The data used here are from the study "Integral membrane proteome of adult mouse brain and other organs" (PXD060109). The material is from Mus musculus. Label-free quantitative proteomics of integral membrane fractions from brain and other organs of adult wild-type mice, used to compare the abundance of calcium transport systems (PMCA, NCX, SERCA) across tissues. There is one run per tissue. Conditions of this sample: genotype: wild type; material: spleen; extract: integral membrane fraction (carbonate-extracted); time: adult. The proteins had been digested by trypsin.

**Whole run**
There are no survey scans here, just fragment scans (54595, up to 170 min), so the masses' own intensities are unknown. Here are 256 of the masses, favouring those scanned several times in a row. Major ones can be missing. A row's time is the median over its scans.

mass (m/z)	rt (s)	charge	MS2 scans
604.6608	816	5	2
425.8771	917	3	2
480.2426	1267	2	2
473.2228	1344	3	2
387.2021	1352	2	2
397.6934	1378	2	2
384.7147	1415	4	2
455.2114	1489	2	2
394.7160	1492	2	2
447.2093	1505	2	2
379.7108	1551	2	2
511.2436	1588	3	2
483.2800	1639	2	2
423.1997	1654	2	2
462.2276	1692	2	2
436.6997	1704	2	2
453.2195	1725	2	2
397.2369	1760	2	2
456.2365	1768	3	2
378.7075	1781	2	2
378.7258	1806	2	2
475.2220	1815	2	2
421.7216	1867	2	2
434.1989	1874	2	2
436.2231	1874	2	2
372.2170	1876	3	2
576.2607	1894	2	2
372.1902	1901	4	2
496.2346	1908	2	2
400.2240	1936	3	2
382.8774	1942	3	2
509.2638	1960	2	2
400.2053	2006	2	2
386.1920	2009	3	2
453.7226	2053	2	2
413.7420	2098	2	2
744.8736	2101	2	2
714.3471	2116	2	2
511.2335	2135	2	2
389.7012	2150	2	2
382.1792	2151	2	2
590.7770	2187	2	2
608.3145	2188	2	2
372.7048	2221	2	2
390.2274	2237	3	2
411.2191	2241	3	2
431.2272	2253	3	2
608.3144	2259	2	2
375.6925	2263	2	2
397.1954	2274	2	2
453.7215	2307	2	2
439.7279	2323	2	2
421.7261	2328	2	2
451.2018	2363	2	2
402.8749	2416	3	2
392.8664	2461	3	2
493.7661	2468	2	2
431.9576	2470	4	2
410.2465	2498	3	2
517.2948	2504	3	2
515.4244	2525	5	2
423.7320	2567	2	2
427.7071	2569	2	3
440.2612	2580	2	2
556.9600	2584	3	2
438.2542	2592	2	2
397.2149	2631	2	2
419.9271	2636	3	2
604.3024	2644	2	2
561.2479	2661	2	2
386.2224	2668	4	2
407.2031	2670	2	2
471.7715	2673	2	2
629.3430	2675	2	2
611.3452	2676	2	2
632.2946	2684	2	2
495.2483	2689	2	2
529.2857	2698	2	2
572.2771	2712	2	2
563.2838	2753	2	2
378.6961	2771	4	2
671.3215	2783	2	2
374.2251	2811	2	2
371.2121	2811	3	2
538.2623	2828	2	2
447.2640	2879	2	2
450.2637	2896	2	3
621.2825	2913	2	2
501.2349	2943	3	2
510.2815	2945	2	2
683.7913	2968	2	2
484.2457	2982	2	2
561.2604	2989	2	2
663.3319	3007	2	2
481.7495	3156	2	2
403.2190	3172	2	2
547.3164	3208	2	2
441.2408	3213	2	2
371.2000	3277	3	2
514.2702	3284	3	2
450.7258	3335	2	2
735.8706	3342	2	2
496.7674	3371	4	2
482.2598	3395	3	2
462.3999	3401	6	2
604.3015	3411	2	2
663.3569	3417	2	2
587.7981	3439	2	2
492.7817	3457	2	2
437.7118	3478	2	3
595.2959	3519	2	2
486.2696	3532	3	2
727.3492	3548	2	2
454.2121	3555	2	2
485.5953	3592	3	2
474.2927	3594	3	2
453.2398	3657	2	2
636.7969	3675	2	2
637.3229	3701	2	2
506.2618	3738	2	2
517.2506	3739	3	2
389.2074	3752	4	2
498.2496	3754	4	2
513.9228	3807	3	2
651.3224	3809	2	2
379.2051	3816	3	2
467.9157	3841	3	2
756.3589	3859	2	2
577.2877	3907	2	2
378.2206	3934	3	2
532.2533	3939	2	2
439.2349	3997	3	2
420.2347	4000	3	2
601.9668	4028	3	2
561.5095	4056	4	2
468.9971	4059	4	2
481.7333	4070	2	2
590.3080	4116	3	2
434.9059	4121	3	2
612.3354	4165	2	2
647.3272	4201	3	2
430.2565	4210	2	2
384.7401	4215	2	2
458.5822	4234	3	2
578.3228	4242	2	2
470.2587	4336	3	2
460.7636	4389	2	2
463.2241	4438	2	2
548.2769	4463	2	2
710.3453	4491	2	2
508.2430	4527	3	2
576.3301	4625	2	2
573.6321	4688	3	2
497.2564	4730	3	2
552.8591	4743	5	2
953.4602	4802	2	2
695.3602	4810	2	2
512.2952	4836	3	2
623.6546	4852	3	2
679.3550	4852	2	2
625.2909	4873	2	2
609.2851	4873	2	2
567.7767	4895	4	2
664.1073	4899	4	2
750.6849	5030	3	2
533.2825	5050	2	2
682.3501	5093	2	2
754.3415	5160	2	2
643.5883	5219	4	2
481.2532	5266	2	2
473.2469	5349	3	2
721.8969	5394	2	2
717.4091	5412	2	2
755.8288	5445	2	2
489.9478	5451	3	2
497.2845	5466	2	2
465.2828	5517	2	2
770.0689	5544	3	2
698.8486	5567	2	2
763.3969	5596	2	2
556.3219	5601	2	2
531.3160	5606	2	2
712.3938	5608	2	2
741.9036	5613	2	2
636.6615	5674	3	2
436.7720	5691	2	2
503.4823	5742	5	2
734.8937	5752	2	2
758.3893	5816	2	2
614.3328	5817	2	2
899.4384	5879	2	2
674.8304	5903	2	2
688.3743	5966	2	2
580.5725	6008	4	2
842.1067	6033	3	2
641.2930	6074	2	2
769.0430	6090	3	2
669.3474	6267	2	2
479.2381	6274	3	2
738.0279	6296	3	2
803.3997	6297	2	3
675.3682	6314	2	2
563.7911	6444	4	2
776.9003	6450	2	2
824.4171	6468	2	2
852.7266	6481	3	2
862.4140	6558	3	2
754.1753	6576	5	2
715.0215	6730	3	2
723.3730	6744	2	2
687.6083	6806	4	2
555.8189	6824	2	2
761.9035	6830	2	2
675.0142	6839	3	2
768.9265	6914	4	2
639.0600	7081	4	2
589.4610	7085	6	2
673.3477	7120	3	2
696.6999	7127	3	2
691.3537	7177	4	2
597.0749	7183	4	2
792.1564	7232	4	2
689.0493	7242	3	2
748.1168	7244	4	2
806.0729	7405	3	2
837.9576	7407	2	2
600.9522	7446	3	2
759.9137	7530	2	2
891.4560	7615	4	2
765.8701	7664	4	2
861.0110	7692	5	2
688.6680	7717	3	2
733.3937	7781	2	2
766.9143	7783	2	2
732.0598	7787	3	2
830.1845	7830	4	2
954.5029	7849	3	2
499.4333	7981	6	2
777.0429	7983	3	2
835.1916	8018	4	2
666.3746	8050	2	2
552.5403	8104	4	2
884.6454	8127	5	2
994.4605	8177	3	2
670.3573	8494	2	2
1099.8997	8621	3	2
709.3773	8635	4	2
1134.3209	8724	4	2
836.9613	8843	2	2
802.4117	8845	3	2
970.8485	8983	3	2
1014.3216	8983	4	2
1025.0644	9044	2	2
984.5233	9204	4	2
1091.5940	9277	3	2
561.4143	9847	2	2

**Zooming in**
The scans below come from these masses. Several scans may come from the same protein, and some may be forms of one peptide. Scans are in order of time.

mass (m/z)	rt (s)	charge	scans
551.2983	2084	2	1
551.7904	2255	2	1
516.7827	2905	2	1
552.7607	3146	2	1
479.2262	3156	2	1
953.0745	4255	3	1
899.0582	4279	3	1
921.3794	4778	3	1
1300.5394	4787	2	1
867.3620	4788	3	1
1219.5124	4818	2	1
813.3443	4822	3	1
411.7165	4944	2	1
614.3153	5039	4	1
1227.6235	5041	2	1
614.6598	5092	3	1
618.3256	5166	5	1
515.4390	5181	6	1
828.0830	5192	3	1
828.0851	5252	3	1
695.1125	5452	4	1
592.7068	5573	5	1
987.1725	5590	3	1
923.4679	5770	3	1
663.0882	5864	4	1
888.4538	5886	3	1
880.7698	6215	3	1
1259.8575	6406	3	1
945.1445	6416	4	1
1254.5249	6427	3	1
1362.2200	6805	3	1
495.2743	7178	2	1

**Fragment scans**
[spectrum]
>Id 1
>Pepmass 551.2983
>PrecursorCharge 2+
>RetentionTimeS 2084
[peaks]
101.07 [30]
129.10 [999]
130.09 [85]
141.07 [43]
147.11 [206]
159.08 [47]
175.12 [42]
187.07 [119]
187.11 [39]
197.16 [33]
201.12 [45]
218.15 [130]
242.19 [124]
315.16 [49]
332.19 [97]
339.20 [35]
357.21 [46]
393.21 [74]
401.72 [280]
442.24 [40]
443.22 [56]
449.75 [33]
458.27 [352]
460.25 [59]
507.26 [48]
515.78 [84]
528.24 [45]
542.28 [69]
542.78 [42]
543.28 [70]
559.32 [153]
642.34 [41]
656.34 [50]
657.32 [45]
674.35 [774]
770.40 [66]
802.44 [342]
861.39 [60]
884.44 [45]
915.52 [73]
Best match: ADLKDVQNAK [almost certain, 99%]
From: Receptor-type tyrosine-protein phosphatase C (Ptprc, P06800)
Marked peaks:
147.11,y1
218.15,y2
332.19,y3
460.25,y4
559.32,y5
674.35,y6
802.44,y7
401.72,y7(2+)
915.52,y8
458.27,y8(2+)
515.78,y9(2+)
187.07,b2
543.28,b5
642.34,b6
770.40,b7
884.44,b8
129.10,y1-H2O
130.09,y1-NH3
201.12,y2-NH3
315.16,y3-NH3
442.24,y4-H2O
443.22,y4-NH3
656.34,y6-H2O
657.32,y6-NH3
393.21,y7-NH3(2+)
449.75,y8-NH3(2+)
507.26,y9-NH3(2+)
159.08,a2
542.28,p-H2O(2+)
542.78,p-NH3(2+)
242.19,int LK
357.21,int DLK
101.07,Q immonium

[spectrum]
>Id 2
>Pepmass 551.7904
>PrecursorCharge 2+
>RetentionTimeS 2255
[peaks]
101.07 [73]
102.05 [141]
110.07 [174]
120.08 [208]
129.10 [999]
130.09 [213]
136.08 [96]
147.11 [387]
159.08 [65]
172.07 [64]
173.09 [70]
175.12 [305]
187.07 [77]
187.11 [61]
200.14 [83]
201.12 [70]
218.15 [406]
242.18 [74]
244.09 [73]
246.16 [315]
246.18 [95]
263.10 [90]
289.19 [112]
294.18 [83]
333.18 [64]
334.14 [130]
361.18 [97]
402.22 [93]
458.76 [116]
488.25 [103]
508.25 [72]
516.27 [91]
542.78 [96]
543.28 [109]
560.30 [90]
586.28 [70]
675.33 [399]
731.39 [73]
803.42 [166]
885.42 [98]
Relative to scan 1, the neutral mass is about 0.98 Da heavier. Recurring here: that scan's b2, b5, y1 and y2. Shifted by that mass: scan 1's b8 to 885.42, y3 to 333.18, y5 to 560.30, y6 to 675.33, y7 to 803.42.
Best match: ADLKDVQN[+0.9840]AK [almost certain, 99%]
From: Receptor-type tyrosine-protein phosphatase C (Ptprc, P06800)
Marked peaks:
147.11,y1
218.15,y2
333.18,y3
560.30,y5
675.33,y6
803.42,y7
402.22,y7(2+)
458.76,y8(2+)
516.27,y9(2+)
187.07,b2
543.28,b5
885.42,b8
129.10,y1-H2O
130.09,y1-NH3
200.14,y2-H2O
201.12,y2-NH3
159.08,a2
242.18,int LK
244.09,int QN[+0.9840]
101.07,Q immonium

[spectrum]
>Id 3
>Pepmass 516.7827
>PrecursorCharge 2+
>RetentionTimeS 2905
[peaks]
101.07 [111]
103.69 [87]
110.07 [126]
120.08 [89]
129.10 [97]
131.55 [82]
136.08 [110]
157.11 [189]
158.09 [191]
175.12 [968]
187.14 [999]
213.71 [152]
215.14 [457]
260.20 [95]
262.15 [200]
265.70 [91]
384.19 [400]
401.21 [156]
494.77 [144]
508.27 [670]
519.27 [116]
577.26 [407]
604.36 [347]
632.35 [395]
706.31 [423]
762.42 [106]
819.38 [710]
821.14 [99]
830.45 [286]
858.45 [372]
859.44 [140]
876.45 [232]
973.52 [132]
Best match: RNTFIPER [almost certain, 99%]
From: Receptor-type tyrosine-protein phosphatase C (Ptprc, P06800)
Marked peaks:
175.12,y1
401.21,y3
762.42,y6
876.45,y7
519.27,b4
632.35,b5
858.45,b7
157.11,y1-H2O
158.09,y1-NH3
384.19,y3-NH3
859.44,y7-NH3
604.36,a5
830.45,a7
508.27,p-NH3(2+)
120.08,F immonium

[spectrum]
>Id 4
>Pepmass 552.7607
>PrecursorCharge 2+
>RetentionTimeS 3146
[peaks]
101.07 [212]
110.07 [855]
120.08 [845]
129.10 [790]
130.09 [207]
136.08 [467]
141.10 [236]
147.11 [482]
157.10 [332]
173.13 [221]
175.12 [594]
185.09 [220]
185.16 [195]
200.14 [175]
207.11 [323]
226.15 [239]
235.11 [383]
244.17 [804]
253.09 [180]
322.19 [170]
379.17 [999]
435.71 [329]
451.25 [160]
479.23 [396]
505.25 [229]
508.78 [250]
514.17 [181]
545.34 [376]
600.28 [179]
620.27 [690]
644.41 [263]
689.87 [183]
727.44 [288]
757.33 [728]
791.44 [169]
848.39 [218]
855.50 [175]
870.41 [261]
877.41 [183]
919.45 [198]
Best match: FSLHDC[+57.0215]TPK [almost certain, 99%]
From: Receptor-type tyrosine-protein phosphatase C (Ptprc, P06800)
Marked peaks:
147.11,y1
244.17,y2
505.25,y4
620.27,y5
757.33,y6
379.17,y6(2+)
870.41,y7
435.71,y7(2+)
479.23,y8(2+)
235.11,b2
600.28,b5
129.10,y1-H2O
130.09,y1-NH3
226.15,y2-H2O
207.11,a2
253.09,int HD
514.17,int HDC[+57.0215]T
110.07,H immonium
120.08,F immonium

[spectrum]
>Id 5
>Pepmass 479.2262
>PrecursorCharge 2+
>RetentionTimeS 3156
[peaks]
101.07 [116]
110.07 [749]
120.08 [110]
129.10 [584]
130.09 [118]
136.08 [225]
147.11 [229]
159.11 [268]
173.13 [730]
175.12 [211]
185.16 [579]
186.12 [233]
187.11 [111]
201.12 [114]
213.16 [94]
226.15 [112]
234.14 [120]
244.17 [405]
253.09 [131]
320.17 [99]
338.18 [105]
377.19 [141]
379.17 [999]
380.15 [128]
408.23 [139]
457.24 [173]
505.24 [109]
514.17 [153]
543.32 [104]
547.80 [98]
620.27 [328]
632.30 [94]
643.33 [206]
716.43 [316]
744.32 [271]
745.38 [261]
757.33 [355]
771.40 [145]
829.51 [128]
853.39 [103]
Relative to scan 4, the neutral mass is about 147.07 Da lighter. The peaks in common include scan 4's y1, y2, y4, y5, y6 and y6(2+).
Best match: SLHDC[+57.0215]TPK [almost certain, 99%]
From: Receptor-type tyrosine-protein phosphatase C (Ptprc, P06800)
Marked peaks:
147.11,y1
244.17,y2
505.24,y4
620.27,y5
757.33,y6
379.17,y6(2+)
201.12,b2
338.18,b3
129.10,y1-H2O
130.09,y1-NH3
226.15,y2-H2O
853.39,y7-NH3
320.17,b3-H2O
173.13,a2
253.09,int HD
514.17,int HDC[+57.0215]T
110.07,H immonium

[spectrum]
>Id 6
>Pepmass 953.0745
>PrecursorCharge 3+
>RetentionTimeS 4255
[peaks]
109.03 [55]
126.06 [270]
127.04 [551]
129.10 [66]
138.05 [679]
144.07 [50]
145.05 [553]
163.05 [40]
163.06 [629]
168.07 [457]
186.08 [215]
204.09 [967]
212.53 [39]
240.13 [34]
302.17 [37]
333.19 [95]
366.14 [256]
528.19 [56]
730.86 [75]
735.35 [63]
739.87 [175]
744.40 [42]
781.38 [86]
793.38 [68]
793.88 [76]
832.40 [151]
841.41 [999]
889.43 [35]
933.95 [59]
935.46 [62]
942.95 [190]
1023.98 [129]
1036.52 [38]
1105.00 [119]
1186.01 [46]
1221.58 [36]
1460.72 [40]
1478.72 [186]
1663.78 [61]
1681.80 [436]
Best match: EKAN[+1378.4757]TSIC[+57.0215]LEWK [highly likely, 90%]
From: Receptor-type tyrosine-protein phosphatase C (Ptprc, P06800)
Marked peaks:
333.19,y2
735.35,y5
935.46,y7
1036.52,y8
1221.58,y10
744.40,b7
129.10,y1-H2O
240.13,b2-H2O
138.05,oxonium HexNAc fragment
144.07,oxonium HexNAc fragment
168.07,oxonium HexNAc-2H2O
186.08,oxonium HexNAc-H2O
204.09,oxonium HexNAc
366.14,oxonium HexHexNAc
528.19,oxonium Hex2HexNAc
739.87,Y0(2+)
841.41,Y1(2+)
942.95,Y2(2+)
1023.98,Y3(2+)
1105.00,Y4(2+)
1186.01,Y5(2+)
1478.72,Y0
1681.80,Y1

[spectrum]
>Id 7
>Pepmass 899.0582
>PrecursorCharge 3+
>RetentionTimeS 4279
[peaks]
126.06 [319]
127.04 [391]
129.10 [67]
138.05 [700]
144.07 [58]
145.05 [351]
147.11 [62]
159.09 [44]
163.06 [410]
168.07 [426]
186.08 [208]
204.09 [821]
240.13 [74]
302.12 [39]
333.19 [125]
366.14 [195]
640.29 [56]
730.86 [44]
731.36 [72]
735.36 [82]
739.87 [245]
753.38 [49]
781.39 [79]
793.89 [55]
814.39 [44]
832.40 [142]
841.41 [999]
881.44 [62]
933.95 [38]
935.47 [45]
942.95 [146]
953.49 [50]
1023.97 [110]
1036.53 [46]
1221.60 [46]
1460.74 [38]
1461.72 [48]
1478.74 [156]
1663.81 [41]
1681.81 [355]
Best match: EKAN[+1216.4229]TSIC[+57.0215]LEWK [highly likely, 90%]
From: Receptor-type tyrosine-protein phosphatase C (Ptprc, P06800)
Marked peaks:
147.11,y1
333.19,y2
735.36,y5
935.47,y7
1036.53,y8
1221.60,y10
129.10,y1-H2O
240.13,b2-H2O
138.05,oxonium HexNAc fragment
144.07,oxonium HexNAc fragment
168.07,oxonium HexNAc-2H2O
186.08,oxonium HexNAc-H2O
204.09,oxonium HexNAc
366.14,oxonium HexHexNAc
739.87,Y0(2+)
841.41,Y1(2+)
942.95,Y2(2+)
1023.97,Y3(2+)
1478.74,Y0
1681.81,Y1
159.09,W immonium

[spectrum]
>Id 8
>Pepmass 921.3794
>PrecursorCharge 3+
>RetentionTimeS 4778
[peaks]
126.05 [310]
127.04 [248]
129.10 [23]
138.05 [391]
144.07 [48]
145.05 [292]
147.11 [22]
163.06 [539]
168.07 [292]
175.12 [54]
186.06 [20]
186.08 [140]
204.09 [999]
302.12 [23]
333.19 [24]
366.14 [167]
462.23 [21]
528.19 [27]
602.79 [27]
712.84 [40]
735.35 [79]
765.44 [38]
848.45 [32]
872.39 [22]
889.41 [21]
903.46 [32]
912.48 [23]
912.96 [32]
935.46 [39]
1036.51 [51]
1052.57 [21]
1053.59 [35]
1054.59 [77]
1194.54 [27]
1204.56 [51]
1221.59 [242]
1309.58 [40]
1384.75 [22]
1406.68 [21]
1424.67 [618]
Best match: AN[+1540.5285]TSIC[+57.0215]LEWK [highly likely, 90%]
From: Receptor-type tyrosine-protein phosphatase C (Ptprc, P06800)
Marked peaks:
147.11,y1
333.19,y2
462.23,y3
735.35,y5
848.45,y6
935.46,y7
1036.51,y8
889.41,b8
129.10,y1-H2O
872.39,b8-NH3
138.05,oxonium HexNAc fragment
144.07,oxonium HexNAc fragment
168.07,oxonium HexNAc-2H2O
186.08,oxonium HexNAc-H2O
204.09,oxonium HexNAc
366.14,oxonium HexHexNAc
528.19,oxonium Hex2HexNAc
712.84,Y1(2+)
1221.59,Y0
1424.67,Y1

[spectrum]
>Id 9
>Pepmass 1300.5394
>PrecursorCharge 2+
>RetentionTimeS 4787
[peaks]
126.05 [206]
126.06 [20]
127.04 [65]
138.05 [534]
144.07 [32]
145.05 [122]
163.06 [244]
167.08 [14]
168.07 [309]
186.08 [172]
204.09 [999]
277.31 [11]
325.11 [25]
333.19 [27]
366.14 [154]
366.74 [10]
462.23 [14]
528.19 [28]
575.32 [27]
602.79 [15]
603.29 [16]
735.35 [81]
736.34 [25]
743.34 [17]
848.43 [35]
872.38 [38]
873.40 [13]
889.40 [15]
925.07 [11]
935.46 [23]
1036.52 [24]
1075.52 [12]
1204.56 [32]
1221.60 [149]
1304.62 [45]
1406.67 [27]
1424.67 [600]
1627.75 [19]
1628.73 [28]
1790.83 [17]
Best match: AN[+1378.4757]TSIC[+57.0215]LEWK [highly likely, 90%]
From: Receptor-type tyrosine-protein phosphatase C (Ptprc, P06800)
Marked peaks:
333.19,y2
462.23,y3
575.32,y4
735.35,y5
848.43,y6
935.46,y7
1036.52,y8
889.40,b8
743.34,b7-NH3
872.38,b8-NH3
138.05,oxonium HexNAc fragment
144.07,oxonium HexNAc fragment
168.07,oxonium HexNAc-2H2O
186.08,oxonium HexNAc-H2O
204.09,oxonium HexNAc
366.14,oxonium HexHexNAc
528.19,oxonium Hex2HexNAc
1221.60,Y0
1424.67,Y1
1627.75,Y2

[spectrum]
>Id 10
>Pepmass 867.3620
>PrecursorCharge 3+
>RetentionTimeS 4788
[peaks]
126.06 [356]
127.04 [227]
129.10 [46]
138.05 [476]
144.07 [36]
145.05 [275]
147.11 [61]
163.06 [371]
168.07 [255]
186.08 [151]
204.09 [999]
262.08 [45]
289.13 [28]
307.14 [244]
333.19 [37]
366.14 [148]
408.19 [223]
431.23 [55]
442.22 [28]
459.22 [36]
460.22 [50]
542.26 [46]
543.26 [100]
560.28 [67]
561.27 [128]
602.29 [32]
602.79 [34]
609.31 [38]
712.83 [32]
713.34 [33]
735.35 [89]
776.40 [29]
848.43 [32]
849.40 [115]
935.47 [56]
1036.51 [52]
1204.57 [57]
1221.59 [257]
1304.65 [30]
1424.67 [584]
Best match: AN[+1378.4757]TSIC[+57.0215]LEWK [highly likely, 90%]
From: Receptor-type tyrosine-protein phosphatase C (Ptprc, P06800)
Marked peaks:
147.11,y1
333.19,y2
735.35,y5
848.43,y6
935.47,y7
1036.51,y8
129.10,y1-H2O
138.05,oxonium HexNAc fragment
144.07,oxonium HexNAc fragment
168.07,oxonium HexNAc-2H2O
186.08,oxonium HexNAc-H2O
204.09,oxonium HexNAc
366.14,oxonium HexHexNAc
712.83,Y1(2+)
1221.59,Y0
1424.67,Y1
713.34,Y1(2+) isotope

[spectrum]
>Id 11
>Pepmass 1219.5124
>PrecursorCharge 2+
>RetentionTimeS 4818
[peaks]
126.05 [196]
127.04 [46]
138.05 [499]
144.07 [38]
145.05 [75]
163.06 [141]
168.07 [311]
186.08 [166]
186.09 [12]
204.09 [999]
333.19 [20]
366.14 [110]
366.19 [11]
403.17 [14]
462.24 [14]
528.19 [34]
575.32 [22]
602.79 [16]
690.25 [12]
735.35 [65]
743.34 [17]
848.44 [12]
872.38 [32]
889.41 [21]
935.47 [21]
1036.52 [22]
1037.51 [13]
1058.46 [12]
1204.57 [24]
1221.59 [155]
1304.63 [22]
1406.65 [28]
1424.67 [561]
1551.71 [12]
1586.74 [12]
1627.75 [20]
Best match: AN[+1216.4229]TSIC[+57.0215]LEWK [highly likely, 90%]
From: Receptor-type tyrosine-protein phosphatase C (Ptprc, P06800)
Marked peaks:
333.19,y2
462.24,y3
575.32,y4
735.35,y5
848.44,y6
935.47,y7
1036.52,y8
889.41,b8
743.34,b7-NH3
872.38,b8-NH3
1058.46,b9-NH3
138.05,oxonium HexNAc fragment
144.07,oxonium HexNAc fragment
168.07,oxonium HexNAc-2H2O
186.08,oxonium HexNAc-H2O
204.09,oxonium HexNAc
366.14,oxonium HexHexNAc
528.19,oxonium Hex2HexNAc
1221.59,Y0
1424.67,Y1
1627.75,Y2
403.17,int C[+57.0215]LE

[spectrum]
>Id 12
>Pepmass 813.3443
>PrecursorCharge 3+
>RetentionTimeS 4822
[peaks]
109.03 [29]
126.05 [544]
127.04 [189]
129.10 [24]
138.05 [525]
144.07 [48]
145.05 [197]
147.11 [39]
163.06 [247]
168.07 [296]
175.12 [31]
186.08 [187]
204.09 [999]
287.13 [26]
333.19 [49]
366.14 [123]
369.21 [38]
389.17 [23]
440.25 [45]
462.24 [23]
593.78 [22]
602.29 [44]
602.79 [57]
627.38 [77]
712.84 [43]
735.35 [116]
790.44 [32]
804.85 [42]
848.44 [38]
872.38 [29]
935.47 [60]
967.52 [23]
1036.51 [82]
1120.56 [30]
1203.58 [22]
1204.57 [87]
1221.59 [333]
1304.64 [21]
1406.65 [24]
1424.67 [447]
Best match: AN[+1216.4229]TSIC[+57.0215]LEWK [highly likely, 90%]
From: Receptor-type tyrosine-protein phosphatase C (Ptprc, P06800)
Marked peaks:
147.11,y1
333.19,y2
462.24,y3
735.35,y5
848.44,y6
935.47,y7
1036.51,y8
287.13,b3
129.10,y1-H2O
872.38,b8-NH3
138.05,oxonium HexNAc fragment
144.07,oxonium HexNAc fragment
168.07,oxonium HexNAc-2H2O
186.08,oxonium HexNAc-H2O
204.09,oxonium HexNAc
366.14,oxonium HexHexNAc
712.84,Y1(2+)
1221.59,Y0
1424.67,Y1

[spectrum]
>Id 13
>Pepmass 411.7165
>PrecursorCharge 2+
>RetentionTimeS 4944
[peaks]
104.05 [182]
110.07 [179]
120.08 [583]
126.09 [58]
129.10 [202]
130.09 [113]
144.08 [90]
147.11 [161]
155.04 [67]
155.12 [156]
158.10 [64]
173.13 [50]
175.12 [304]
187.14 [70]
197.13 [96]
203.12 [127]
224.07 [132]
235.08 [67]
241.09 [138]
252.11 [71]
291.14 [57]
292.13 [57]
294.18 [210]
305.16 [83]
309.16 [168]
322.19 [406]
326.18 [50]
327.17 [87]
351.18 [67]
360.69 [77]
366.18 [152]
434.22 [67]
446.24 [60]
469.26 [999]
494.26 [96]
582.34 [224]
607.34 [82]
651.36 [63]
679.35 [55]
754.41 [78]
Best match: GNS[-18.0106]LFFR [highly likely, 90%]
From: Mitochondrial carrier homolog 2 (Mtch2, Q791V5)
Marked peaks:
175.12,y1
322.19,y2
469.26,y3
582.34,y4
651.36,y5
326.18,y5(2+)
241.09,b3
305.16,y2-NH3
155.04,b2-NH3
224.07,b3-NH3
120.08,F immonium

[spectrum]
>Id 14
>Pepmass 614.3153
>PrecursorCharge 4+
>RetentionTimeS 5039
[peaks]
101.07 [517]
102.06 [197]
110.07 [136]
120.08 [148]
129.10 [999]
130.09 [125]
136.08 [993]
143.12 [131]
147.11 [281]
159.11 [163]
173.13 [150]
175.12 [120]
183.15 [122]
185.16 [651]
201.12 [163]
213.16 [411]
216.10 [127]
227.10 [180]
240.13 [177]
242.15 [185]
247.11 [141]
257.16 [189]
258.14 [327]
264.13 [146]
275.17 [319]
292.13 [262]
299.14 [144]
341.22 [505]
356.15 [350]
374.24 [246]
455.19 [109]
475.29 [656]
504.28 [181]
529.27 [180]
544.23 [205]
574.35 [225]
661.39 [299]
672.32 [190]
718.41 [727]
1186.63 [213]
Best match: VLQYYQESEKPEELGSVTVQK [almost certain, 99%]
From: Mitochondrial carrier homolog 2 (Mtch2, Q791V5)
Marked peaks:
147.11,y1
275.17,y2
374.24,y3
475.29,y4
574.35,y5
661.39,y6
718.41,y7
1186.63,y11
213.16,b2
341.22,b3
504.28,b4
129.10,y1-H2O
130.09,y1-NH3
257.16,y2-H2O
258.14,y2-NH3
185.16,a2
173.13,int VT-CO
201.12,int VT
227.10,int PE
242.15,int LQ
264.13,int QY-CO
292.13,int QY
356.15,int PEE
101.07,Q immonium
102.06,E immonium
136.08,Y immonium

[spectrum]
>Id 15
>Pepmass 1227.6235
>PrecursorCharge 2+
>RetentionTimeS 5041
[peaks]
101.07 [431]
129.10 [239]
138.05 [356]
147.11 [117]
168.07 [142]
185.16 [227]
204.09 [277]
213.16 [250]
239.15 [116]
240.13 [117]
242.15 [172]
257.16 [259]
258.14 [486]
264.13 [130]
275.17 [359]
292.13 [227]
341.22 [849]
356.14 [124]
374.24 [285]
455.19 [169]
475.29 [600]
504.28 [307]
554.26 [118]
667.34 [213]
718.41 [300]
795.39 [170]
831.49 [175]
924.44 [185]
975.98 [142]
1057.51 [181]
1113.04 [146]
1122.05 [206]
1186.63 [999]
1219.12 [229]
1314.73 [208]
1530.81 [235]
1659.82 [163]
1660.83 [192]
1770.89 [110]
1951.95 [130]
The same neutral mass as scan 14, at another charge and at about the same time. Shared peaks include that scan's b3, b4, y1, y2, y3, y4, y7 and y11.
Best match: VLQYYQESEKPEELGSVTVQK [almost certain, 99%]
From: Mitochondrial carrier homolog 2 (Mtch2, Q791V5)
Marked peaks:
147.11,y1
275.17,y2
374.24,y3
475.29,y4
718.41,y7
831.49,y8
1186.63,y11
1314.73,y12
1530.81,y14
1659.82,y15
975.98,y17(2+)
1057.51,y18(2+)
213.16,b2
341.22,b3
504.28,b4
667.34,b5
795.39,b6
924.44,b7
129.10,y1-H2O
257.16,y2-H2O
258.14,y2-NH3
1770.89,y16-NH3
1113.04,y19-NH3(2+)
185.16,a2
1219.12,p-NH3(2+)
242.15,int LQ
264.13,int QY-CO
292.13,int QY
356.14,int PEE
455.19,int QYY
101.07,Q immonium
1660.83,y15 isotope

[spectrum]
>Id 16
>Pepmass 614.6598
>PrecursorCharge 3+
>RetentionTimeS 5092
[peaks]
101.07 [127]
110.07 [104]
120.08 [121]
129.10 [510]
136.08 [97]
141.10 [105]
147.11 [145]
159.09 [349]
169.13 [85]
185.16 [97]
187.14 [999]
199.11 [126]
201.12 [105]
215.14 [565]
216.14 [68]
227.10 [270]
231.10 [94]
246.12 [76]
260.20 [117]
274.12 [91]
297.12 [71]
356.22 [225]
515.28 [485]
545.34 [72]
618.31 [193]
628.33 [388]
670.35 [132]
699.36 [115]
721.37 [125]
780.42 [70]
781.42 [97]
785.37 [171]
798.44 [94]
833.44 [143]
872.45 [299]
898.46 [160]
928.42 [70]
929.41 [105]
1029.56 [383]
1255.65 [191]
Best match: TLVSWPEPVSKPESASK [highly likely, 90%]
From: Receptor-type tyrosine-protein phosphatase C (Ptprc, P06800)
Marked peaks:
147.11,y1
618.31,y6
833.44,y8
1029.56,y10
515.28,y10(2+)
1255.65,y12
628.33,y12(2+)
721.37,y13(2+)
215.14,b2
129.10,y1-H2O
216.14,y2-H2O
187.14,a2
199.11,int PE-CO
227.10,int PE
246.12,int SW-CO
274.12,int SW
159.09,W immonium

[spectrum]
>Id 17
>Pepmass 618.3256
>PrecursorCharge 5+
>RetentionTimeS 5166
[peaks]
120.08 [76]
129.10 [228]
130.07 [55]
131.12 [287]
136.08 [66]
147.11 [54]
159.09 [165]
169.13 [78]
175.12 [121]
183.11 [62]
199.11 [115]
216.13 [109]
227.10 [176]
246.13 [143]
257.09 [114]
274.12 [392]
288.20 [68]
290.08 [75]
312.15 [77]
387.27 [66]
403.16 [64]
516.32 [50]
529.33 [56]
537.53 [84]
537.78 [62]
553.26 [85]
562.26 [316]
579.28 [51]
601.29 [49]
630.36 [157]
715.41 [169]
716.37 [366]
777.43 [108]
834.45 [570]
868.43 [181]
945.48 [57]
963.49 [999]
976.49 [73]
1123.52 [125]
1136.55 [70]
Best match: KTLVSWPEPVSKPESASKPHGYVLC[+57.0215]YK [about even, 60%]
From: Receptor-type tyrosine-protein phosphatase C (Ptprc, P06800), if the peptide is right
Marked peaks:
147.11,y1
1136.55,y9
868.43,y15(2+)
716.37,y19(3+)
529.33,b5
715.41,b6
129.10,y1-H2O
136.08,Y immonium
159.09,W immonium
Another precursor seems to contribute: LC[+57.0215]EGFNEVLR/2 at m/z 618.81, with y1 175.12, b2 274.12, y2 288.20, y3 387.27, b3 403.16, y4 516.32, y5 630.36, y6 777.43, y7 834.45, y8 963.49, y9 1123.52

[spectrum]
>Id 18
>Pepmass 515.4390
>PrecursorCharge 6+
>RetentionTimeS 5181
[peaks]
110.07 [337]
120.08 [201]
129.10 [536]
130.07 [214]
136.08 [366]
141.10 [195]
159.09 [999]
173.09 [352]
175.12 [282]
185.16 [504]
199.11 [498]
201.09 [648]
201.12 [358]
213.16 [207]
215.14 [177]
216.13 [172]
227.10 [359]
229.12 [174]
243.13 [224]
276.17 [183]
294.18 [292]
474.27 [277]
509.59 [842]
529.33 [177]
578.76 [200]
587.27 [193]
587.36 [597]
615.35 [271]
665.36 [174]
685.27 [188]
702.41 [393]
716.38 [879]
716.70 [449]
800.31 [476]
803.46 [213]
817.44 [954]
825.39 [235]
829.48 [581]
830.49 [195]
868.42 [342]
Best match: KTLVSWPEPVSKPESASKPHGYVLC[+57.0215]YK [about even, 60%]
From: Receptor-type tyrosine-protein phosphatase C (Ptprc, P06800), if the peptide is right
Marked peaks:
868.42,y15(2+)
716.38,y19(3+)
529.33,b5
129.10,y1-H2O
110.07,H immonium
136.08,Y immonium
159.09,W immonium

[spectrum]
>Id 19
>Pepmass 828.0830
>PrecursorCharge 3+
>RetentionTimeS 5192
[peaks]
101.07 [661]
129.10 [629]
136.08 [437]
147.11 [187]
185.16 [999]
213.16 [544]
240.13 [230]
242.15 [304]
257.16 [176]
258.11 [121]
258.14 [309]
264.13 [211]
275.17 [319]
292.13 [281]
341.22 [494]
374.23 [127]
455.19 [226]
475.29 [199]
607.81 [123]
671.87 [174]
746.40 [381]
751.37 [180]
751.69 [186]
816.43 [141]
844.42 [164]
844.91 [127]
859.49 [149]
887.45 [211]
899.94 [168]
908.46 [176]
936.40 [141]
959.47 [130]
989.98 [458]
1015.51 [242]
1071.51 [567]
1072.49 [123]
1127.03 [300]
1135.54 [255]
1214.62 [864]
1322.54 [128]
Against scan 15, this peptide measures about 27.99 Da heavier. Recurring here: scan 15's b2, b3, y1, y2 and y4. Shifted by that mass, divided by the ion's charge: that scan's y7 to 746.40, y8 to 859.49, y11 to 1214.62, y17(2+) to 989.98, y18(2+) to 1071.51.
Best match: VLQYYQESEKPEELGS[+27.9949]VTVQK [highly likely, 85%]
From: Mitochondrial carrier homolog 2 (Mtch2, Q791V5)
Marked peaks:
147.11,y1
275.17,y2
475.29,y4
746.40,y7
859.49,y8
1214.62,y11
671.87,y12(2+)
844.42,y15(2+)
908.46,y16(2+)
989.98,y17(2+)
1071.51,y18(2+)
1135.54,y19(2+)
213.16,b2
341.22,b3
129.10,y1-H2O
257.16,y2-H2O
258.14,y2-NH3
899.94,y16-NH3(2+)
1127.03,y19-NH3(2+)
185.16,a2
242.15,int LQ
264.13,int QY-CO
292.13,int QY
455.19,int QYY
101.07,Q immonium
136.08,Y immonium

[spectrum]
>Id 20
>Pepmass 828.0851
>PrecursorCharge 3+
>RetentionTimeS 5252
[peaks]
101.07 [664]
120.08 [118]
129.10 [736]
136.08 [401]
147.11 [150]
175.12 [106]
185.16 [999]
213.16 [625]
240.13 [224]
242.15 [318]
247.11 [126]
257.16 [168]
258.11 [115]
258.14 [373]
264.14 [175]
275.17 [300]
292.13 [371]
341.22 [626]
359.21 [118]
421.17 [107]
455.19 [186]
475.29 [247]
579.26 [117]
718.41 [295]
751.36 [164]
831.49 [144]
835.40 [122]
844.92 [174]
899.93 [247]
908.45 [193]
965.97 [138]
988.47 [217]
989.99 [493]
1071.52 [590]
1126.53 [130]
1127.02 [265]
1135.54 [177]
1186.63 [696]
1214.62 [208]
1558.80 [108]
Same precursor as scan 19. A modification may sit on another residue here, which would move the fragments between the two sites. Recurring here: that scan's b3, y1, y2, y4, y16(2+), y17(2+), y18(2+) and y19(2+).
Best match: VLQYYQES[+27.9949]EKPEELGSVTVQK [highly likely, 85%]
From: Mitochondrial carrier homolog 2 (Mtch2, Q791V5)
Marked peaks:
147.11,y1
275.17,y2
475.29,y4
718.41,y7
831.49,y8
1186.63,y11
1558.80,y14
908.45,y16(2+)
989.99,y17(2+)
1071.52,y18(2+)
1135.54,y19(2+)
213.16,b2
341.22,b3
129.10,y1-H2O
257.16,y2-H2O
258.14,y2-NH3
899.93,y16-NH3(2+)
1126.53,y19-H2O(2+)
1127.02,y19-NH3(2+)
185.16,a2
242.15,int LQ
258.11,int QE
264.14,int QY-CO
292.13,int QY
421.17,int YQE
455.19,int QYY
101.07,Q immonium
136.08,Y immonium

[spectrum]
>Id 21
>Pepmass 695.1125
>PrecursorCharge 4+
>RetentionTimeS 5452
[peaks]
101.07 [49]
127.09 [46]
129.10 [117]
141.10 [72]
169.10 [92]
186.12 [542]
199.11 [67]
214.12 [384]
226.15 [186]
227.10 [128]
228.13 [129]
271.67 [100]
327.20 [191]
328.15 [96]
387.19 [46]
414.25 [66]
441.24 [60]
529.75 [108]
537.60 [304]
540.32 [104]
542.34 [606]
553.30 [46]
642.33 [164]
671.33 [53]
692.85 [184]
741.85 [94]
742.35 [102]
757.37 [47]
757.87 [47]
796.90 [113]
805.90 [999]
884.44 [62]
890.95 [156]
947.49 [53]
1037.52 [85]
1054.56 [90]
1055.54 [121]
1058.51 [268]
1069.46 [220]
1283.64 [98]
Best match: NVINVQTDLGIPETPKPSC[+57.0215]GDPAARK [almost certain, 99%]
From: Receptor-type tyrosine-protein phosphatase C (Ptprc, P06800)
Marked peaks:
542.34,y5
271.67,y5(2+)
1058.51,y10
529.75,y10(2+)
1283.64,y12
642.33,y12(2+)
692.85,y13(2+)
757.37,y14(2+)
805.90,y15(2+)
537.60,y15(3+)
890.95,y17(2+)
947.49,y18(2+)
1055.54,y20(2+)
214.12,b2
327.20,b3
441.24,b4
540.32,b5
884.44,b8
1054.56,b10
129.10,y1-H2O
796.90,y15-H2O(2+)
1037.52,b10-NH3
186.12,a2
141.10,int PA-CO
169.10,int PA
199.11,int TP
226.15,int PK
227.10,int PE
228.13,int IN
328.15,int PET
387.19,int TDLG
553.30,int PETPK
101.07,Q immonium
757.87,y14(2+) isotope

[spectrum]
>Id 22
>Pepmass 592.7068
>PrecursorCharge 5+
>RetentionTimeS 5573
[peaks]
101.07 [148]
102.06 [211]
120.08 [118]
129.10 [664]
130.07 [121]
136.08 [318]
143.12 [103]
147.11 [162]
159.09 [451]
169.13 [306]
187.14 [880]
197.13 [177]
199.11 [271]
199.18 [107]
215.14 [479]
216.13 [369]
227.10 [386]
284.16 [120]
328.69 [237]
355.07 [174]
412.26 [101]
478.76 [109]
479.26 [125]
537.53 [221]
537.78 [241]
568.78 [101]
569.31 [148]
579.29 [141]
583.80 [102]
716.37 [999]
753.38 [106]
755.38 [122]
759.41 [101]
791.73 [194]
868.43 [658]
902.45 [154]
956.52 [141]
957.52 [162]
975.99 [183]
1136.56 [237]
Best match: TLVSWPEPVSKPESASKPHGYVLC[+57.0215]YK [highly likely, 90%]
From: Receptor-type tyrosine-protein phosphatase C (Ptprc, P06800)
Marked peaks:
147.11,y1
902.45,y7
1136.56,y9
568.78,y9(2+)
755.38,y13(2+)
868.43,y15(2+)
579.29,y15(3+)
975.99,y17(2+)
716.37,y19(3+)
791.73,y21(3+)
215.14,b2
129.10,y1-H2O
197.13,b2-H2O
569.31,b5-H2O
187.14,a2
199.11,int PE-CO
216.13,int SK
227.10,int PE
284.16,int PVS
412.26,int PVSK
102.06,E immonium
136.08,Y immonium
159.09,W immonium

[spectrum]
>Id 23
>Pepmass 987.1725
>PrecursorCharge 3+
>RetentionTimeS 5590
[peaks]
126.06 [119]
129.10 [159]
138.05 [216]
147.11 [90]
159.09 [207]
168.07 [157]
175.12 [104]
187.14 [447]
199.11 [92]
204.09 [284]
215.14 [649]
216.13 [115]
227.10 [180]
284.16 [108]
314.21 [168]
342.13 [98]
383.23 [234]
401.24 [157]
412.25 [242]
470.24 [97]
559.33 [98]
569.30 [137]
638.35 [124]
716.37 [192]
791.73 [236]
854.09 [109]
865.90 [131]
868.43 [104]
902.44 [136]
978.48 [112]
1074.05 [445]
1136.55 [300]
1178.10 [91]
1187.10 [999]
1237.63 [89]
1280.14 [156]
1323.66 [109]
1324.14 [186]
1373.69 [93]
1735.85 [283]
Same neutral mass as scan 22, at another charge and at about the same time. Recurring here: scan 22's b2, y1, y7, y9 and y15(2+).
Best match: TLVSWPEPVSKPESASKPHGYVLC[+57.0215]YK [highly likely, 90%]
From: Receptor-type tyrosine-protein phosphatase C (Ptprc, P06800)
Marked peaks:
147.11,y1
902.44,y7
1136.55,y9
1735.85,y15
868.43,y15(2+)
1074.05,y19(2+)
1187.10,y21(2+)
1280.14,y22(2+)
1323.66,y23(2+)
215.14,b2
314.21,b3
401.24,b4
129.10,y1-H2O
1178.10,y21-H2O(2+)
383.23,b4-H2O
569.30,b5-H2O
187.14,a2
199.11,int PE-CO
216.13,int SK
227.10,int PE
284.16,int PVS
412.25,int PVSK
638.35,int PEPVSK
159.09,W immonium

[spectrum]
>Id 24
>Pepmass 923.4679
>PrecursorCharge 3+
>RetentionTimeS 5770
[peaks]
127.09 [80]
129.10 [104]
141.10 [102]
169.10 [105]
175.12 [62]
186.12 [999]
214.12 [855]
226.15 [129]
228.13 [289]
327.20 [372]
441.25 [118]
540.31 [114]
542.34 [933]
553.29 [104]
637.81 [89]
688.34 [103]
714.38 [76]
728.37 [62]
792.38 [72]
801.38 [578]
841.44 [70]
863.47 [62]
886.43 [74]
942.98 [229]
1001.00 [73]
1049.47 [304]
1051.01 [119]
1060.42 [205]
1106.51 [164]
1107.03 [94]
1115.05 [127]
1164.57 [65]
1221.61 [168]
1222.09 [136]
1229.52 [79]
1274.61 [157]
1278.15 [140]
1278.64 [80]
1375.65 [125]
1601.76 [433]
Against scan 21, this peptide measures about 9.04 Da lighter. The peaks in common include that scan's b2, b3, b4, b5 and y5. Moved by the same mass, divided by the ion's charge: scan 21's y10 to 1049.47, y12 to 1274.61, y12(2+) to 637.81, y13(2+) to 688.34, y15(2+) to 801.38.
Best match: NVINVQTDLGIPETPKPSC[+47.9847]GDPAARK [highly likely, 85%]
From: Receptor-type tyrosine-protein phosphatase C (Ptprc, P06800)
Marked peaks:
542.34,y5
714.38,y7
1049.47,y10
1274.61,y12
637.81,y12(2+)
1375.65,y13
688.34,y13(2+)
1601.76,y15
801.38,y15(2+)
886.43,y17(2+)
942.98,y18(2+)
1051.01,y20(2+)
1115.05,y21(2+)
1164.57,y22(2+)
1221.61,y23(2+)
1278.15,y24(2+)
214.12,b2
327.20,b3
441.25,b4
540.31,b5
129.10,y1-H2O
792.38,y15-H2O(2+)
1106.51,y21-NH3(2+)
186.12,a2
141.10,int PA-CO
169.10,int PA
226.15,int PK
228.13,int IN
553.29,int PETPK

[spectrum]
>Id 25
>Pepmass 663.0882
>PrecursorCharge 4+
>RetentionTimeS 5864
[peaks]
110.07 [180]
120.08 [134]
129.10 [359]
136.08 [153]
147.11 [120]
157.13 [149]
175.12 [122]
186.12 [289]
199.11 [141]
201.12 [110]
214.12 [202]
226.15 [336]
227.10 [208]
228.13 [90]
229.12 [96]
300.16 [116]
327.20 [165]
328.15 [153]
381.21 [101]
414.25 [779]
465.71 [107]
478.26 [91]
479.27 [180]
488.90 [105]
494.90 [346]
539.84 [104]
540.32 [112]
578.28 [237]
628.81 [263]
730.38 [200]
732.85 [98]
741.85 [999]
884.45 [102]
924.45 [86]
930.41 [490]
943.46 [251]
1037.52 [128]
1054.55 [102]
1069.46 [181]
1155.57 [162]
Relative to scan 21, the neutral mass is about 128.10 Da lighter. Recurring here: that scan's b2, b3, b5, b8 and b10. Moved by the same mass, divided by the ion's charge: scan 21's y5 to 414.25 (y4 here), y10 to 930.41 (y9 here), y10(2+) to 465.71 (y9(2+) here), y12 to 1155.57 (y11 here), y12(2+) to 578.28 (y11(2+) here).
Best match: NVINVQTDLGIPETPKPSC[+57.0215]GDPAAR [highly likely, 90%]
From: Receptor-type tyrosine-protein phosphatase C (Ptprc, P06800)
Marked peaks:
175.12,y1
414.25,y4
930.41,y9
465.71,y9(2+)
1155.57,y11
578.28,y11(2+)
628.81,y12(2+)
741.85,y14(2+)
494.90,y14(3+)
214.12,b2
327.20,b3
540.32,b5
884.45,b8
1054.55,b10
732.85,y14-H2O(2+)
1037.52,b10-NH3
186.12,a2
199.11,int TP
201.12,int DL-CO
226.15,int PK
227.10,int PE
228.13,int IN
229.12,int DL
328.15,int PET

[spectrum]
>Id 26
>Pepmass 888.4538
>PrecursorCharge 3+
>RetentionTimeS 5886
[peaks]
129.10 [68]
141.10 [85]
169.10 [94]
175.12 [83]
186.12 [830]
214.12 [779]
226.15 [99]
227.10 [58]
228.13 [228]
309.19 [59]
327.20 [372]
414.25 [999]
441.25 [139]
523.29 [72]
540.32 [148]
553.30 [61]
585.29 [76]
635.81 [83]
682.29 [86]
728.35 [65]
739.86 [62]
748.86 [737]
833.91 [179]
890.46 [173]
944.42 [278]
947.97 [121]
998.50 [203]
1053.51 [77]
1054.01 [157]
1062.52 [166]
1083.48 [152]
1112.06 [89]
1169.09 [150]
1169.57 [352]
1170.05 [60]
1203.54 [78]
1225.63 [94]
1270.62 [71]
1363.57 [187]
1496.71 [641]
Best match: unassigned

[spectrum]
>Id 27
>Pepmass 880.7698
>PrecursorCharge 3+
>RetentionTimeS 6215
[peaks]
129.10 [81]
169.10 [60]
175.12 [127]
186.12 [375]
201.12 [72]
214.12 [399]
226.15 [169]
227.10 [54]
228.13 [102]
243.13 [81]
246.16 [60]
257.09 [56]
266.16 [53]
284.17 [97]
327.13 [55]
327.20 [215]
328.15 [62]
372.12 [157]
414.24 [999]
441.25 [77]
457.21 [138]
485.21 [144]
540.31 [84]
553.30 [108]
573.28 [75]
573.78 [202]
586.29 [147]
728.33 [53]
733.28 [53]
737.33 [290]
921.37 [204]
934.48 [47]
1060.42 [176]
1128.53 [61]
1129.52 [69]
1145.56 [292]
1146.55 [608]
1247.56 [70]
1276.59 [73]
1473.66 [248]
Best match: NVINVQTDLGIPETPKPSC[+47.9847]GDPAAR [about even, 40%]
From: Receptor-type tyrosine-protein phosphatase C (Ptprc, P06800), if the peptide is right
Marked peaks:
175.12,y1
246.16,y2
414.24,y4
586.29,y6
921.37,y9
1247.56,y12
1473.66,y14
737.33,y14(2+)
214.12,b2
327.20,b3
441.25,b4
540.31,b5
728.33,y14-H2O(2+)
186.12,a2
169.10,int PA
226.15,int PK
227.10,int PE
228.13,int IN
328.15,int PET
553.30,int PETPK

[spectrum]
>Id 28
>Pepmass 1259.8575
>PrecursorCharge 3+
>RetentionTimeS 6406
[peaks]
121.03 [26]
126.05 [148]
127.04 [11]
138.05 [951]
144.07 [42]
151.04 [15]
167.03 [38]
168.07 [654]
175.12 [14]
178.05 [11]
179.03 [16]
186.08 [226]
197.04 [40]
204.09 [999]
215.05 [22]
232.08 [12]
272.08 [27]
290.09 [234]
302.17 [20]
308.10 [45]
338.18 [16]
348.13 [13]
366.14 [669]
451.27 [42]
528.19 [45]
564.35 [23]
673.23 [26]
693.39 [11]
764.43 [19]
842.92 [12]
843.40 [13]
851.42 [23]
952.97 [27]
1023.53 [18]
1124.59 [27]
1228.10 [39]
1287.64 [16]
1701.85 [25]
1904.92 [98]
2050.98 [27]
Best match: AQTN[+2075.7299]YTC[+57.0215]VAEILYR [highly likely, 90%]
From: Receptor-type tyrosine-protein phosphatase C (Ptprc, P06800)
Marked peaks:
175.12,y1
338.18,y2
451.27,y3
564.35,y4
693.39,y5
764.43,y6
1023.53,y8
1124.59,y9
1287.64,y10
138.05,oxonium HexNAc fragment
144.07,oxonium HexNAc fragment
168.07,oxonium HexNAc-2H2O
186.08,oxonium HexNAc-H2O
204.09,oxonium HexNAc
290.09,oxonium NeuGc-H2O
308.10,oxonium NeuGc
366.14,oxonium HexHexNAc
528.19,oxonium Hex2HexNAc
851.42,Y0(2+)
952.97,Y1(2+)
1701.85,Y0
1904.92,Y1
2050.98,Y1+Fuc

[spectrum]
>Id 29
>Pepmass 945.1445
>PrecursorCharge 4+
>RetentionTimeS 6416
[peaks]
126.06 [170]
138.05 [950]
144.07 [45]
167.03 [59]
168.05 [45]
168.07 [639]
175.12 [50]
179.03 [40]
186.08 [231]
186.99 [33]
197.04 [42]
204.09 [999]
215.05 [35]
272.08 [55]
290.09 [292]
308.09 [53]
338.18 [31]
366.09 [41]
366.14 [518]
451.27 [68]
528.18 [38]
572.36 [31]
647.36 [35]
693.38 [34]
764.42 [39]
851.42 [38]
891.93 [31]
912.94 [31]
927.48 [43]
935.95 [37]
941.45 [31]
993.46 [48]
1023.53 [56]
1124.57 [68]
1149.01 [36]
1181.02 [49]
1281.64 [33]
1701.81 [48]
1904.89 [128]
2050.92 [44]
Best match: AQTN[+2074.7094]YTC[+57.0215]VAEILYR via the M+1 peak [highly likely, 90%]
From: Receptor-type tyrosine-protein phosphatase C (Ptprc, P06800)
Marked peaks:
175.12,y1
338.18,y2
451.27,y3
693.38,y5
764.42,y6
1023.53,y8
1124.57,y9
138.05,oxonium HexNAc fragment
144.07,oxonium HexNAc fragment
168.07,oxonium HexNAc-2H2O
186.08,oxonium HexNAc-H2O
204.09,oxonium HexNAc
290.09,oxonium NeuGc-H2O
308.09,oxonium NeuGc
366.14,oxonium HexHexNAc
528.18,oxonium Hex2HexNAc
851.42,Y0(2+)
1701.81,Y0
1904.89,Y1

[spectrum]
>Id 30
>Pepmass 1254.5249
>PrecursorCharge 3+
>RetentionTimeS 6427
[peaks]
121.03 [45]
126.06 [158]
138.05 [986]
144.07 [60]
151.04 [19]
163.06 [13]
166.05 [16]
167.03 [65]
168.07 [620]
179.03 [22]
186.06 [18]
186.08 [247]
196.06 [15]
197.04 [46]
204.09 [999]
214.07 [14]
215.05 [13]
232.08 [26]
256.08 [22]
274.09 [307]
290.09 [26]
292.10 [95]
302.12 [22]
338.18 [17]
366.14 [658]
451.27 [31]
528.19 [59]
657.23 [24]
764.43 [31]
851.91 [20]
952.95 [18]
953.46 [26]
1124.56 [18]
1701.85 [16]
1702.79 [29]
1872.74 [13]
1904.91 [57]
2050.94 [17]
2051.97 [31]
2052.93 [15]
Best match: AQTN[+2059.7349]YTC[+57.0215]VAEILYR [highly likely, 90%]
From: Receptor-type tyrosine-protein phosphatase C (Ptprc, P06800)
Marked peaks:
338.18,y2
451.27,y3
764.43,y6
1124.56,y9
138.05,oxonium HexNAc fragment
144.07,oxonium HexNAc fragment
168.07,oxonium HexNAc-2H2O
186.08,oxonium HexNAc-H2O
204.09,oxonium HexNAc
274.09,oxonium NeuAc-H2O
292.10,oxonium NeuAc
366.14,oxonium HexHexNAc
528.19,oxonium Hex2HexNAc
657.23,oxonium HexHexNAcNeuAc
952.95,Y1(2+)
1701.85,Y0
1904.91,Y1
2050.94,Y1+Fuc
953.46,Y1(2+) isotope

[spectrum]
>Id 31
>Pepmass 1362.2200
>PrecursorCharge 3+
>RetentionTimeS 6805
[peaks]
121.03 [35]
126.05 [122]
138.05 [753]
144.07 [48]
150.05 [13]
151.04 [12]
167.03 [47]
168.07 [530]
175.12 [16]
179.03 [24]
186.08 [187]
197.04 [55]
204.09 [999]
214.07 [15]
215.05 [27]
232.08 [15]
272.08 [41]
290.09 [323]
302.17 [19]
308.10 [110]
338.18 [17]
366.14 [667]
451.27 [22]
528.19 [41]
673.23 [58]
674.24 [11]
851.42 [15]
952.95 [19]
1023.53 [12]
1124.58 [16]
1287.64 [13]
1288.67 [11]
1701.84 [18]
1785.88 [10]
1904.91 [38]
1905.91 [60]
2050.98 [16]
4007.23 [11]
Best match: AQTN[+2382.8202]YTC[+57.0215]VAEILYR [highly likely, 90%]
From: Receptor-type tyrosine-protein phosphatase C (Ptprc, P06800)
Marked peaks:
175.12,y1
338.18,y2
451.27,y3
1023.53,y8
1124.58,y9
1287.64,y10
138.05,oxonium HexNAc fragment
144.07,oxonium HexNAc fragment
168.07,oxonium HexNAc-2H2O
186.08,oxonium HexNAc-H2O
204.09,oxonium HexNAc
290.09,oxonium NeuGc-H2O
308.10,oxonium NeuGc
366.14,oxonium HexHexNAc
528.19,oxonium Hex2HexNAc
851.42,Y0(2+)
952.95,Y1(2+)
1904.91,Y1
2050.98,Y1+Fuc
1905.91,Y1 isotope

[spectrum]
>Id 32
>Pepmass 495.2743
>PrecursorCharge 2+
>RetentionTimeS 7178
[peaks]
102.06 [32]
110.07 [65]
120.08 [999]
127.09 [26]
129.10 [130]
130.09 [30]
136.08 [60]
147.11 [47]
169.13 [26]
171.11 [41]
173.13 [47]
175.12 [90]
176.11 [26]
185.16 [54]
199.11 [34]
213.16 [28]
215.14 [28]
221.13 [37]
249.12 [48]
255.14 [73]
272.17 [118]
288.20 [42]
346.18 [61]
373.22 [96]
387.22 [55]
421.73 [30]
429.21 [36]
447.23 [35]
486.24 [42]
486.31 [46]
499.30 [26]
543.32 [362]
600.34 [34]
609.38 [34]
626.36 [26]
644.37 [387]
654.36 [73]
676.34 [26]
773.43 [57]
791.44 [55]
Best match: [+27.9949]-GLFTGLTPR [highly likely, 90%]
From: Mitochondrial carrier homolog 2 (Mtch2, Q791V5)
Marked peaks:
175.12,y1
272.17,y2
373.22,y3
543.32,y5
644.37,y6
791.44,y7
199.11,b2
346.18,b3
447.23,b4
255.14,y2-NH3
626.36,y6-H2O
773.43,y7-H2O
387.22,y7-H2O(2+)
429.21,b4-H2O
486.24,b5-H2O
171.11,a2
215.14,int LT
221.13,int FT-CO
249.12,int FT
120.08,F immonium

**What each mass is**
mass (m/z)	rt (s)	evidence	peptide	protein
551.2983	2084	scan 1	ADLKDVQNAK	Ptprc
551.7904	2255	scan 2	ADLKDVQN[+0.9840]AK	Ptprc
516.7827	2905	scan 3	RNTFIPER	Ptprc
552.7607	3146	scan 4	FSLHDC[+57.0215]TPK	Ptprc
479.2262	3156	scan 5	SLHDC[+57.0215]TPK	Ptprc
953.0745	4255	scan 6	EKAN[+1378.4757]TSIC[+57.0215]LEWK	Ptprc
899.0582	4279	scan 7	EKAN[+1216.4229]TSIC[+57.0215]LEWK	Ptprc
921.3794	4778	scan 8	AN[+1540.5285]TSIC[+57.0215]LEWK	Ptprc
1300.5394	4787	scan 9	AN[+1378.4757]TSIC[+57.0215]LEWK	Ptprc
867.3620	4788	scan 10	AN[+1378.4757]TSIC[+57.0215]LEWK	Ptprc
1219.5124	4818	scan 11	AN[+1216.4229]TSIC[+57.0215]LEWK	Ptprc
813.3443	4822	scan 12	AN[+1216.4229]TSIC[+57.0215]LEWK	Ptprc
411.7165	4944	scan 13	GNS[-18.0106]LFFR	Mtch2
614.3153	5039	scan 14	VLQYYQESEKPEELGSVTVQK	Mtch2
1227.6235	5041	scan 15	VLQYYQESEKPEELGSVTVQK	Mtch2
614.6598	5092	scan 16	TLVSWPEPVSKPESASK	Ptprc
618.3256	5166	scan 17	KTLVSWPEPVSKPESASKPHGYVLC[+57.0215]YK (uncertain)	Ptprc, if the peptide is right
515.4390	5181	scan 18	KTLVSWPEPVSKPESASKPHGYVLC[+57.0215]YK (uncertain)	Ptprc, if the peptide is right
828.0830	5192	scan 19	VLQYYQESEKPEELGS[+27.9949]VTVQK	Mtch2
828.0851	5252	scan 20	VLQYYQES[+27.9949]EKPEELGSVTVQK	Mtch2
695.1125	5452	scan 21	NVINVQTDLGIPETPKPSC[+57.0215]GDPAARK	Ptprc
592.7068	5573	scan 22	TLVSWPEPVSKPESASKPHGYVLC[+57.0215]YK	Ptprc
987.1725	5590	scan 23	TLVSWPEPVSKPESASKPHGYVLC[+57.0215]YK	Ptprc
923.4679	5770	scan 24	NVINVQTDLGIPETPKPSC[+47.9847]GDPAARK	Ptprc
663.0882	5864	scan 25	NVINVQTDLGIPETPKPSC[+57.0215]GDPAAR	Ptprc
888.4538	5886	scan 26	no label	-
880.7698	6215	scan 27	NVINVQTDLGIPETPKPSC[+47.9847]GDPAAR (only a guess)	Ptprc, if the peptide is right
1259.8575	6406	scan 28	AQTN[+2075.7299]YTC[+57.0215]VAEILYR	Ptprc
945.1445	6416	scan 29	AQTN[+2074.7094]YTC[+57.0215]VAEILYR via the M+1 peak	Ptprc
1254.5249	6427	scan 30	AQTN[+2059.7349]YTC[+57.0215]VAEILYR	Ptprc
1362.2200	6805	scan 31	AQTN[+2382.8202]YTC[+57.0215]VAEILYR	Ptprc
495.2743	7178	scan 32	[+27.9949]-GLFTGLTPR	Mtch2

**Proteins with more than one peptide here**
- Scans 1, 2, 3, 4, 5, 6, 7, 8, 9, 10, 11, 12, 16, 21, 22, 23, 24, 25, 28, 29, 30 and 31: 11 peptides of Receptor-type tyrosine-protein phosphatase C (Ptprc, P06800). These scans cover residues 225-234, 280-300, 331-338, 346-359 and 366-417 of its 1293 residues. Scans 17, 18 and 27 may belong here too.
- Scans 13, 14, 15, 19, 20 and 32: 3 peptides of Mitochondrial carrier homolog 2 (Mtch2, Q791V5). These scans cover residues 69-77, 91-111 and 281-287 of its 303 residues.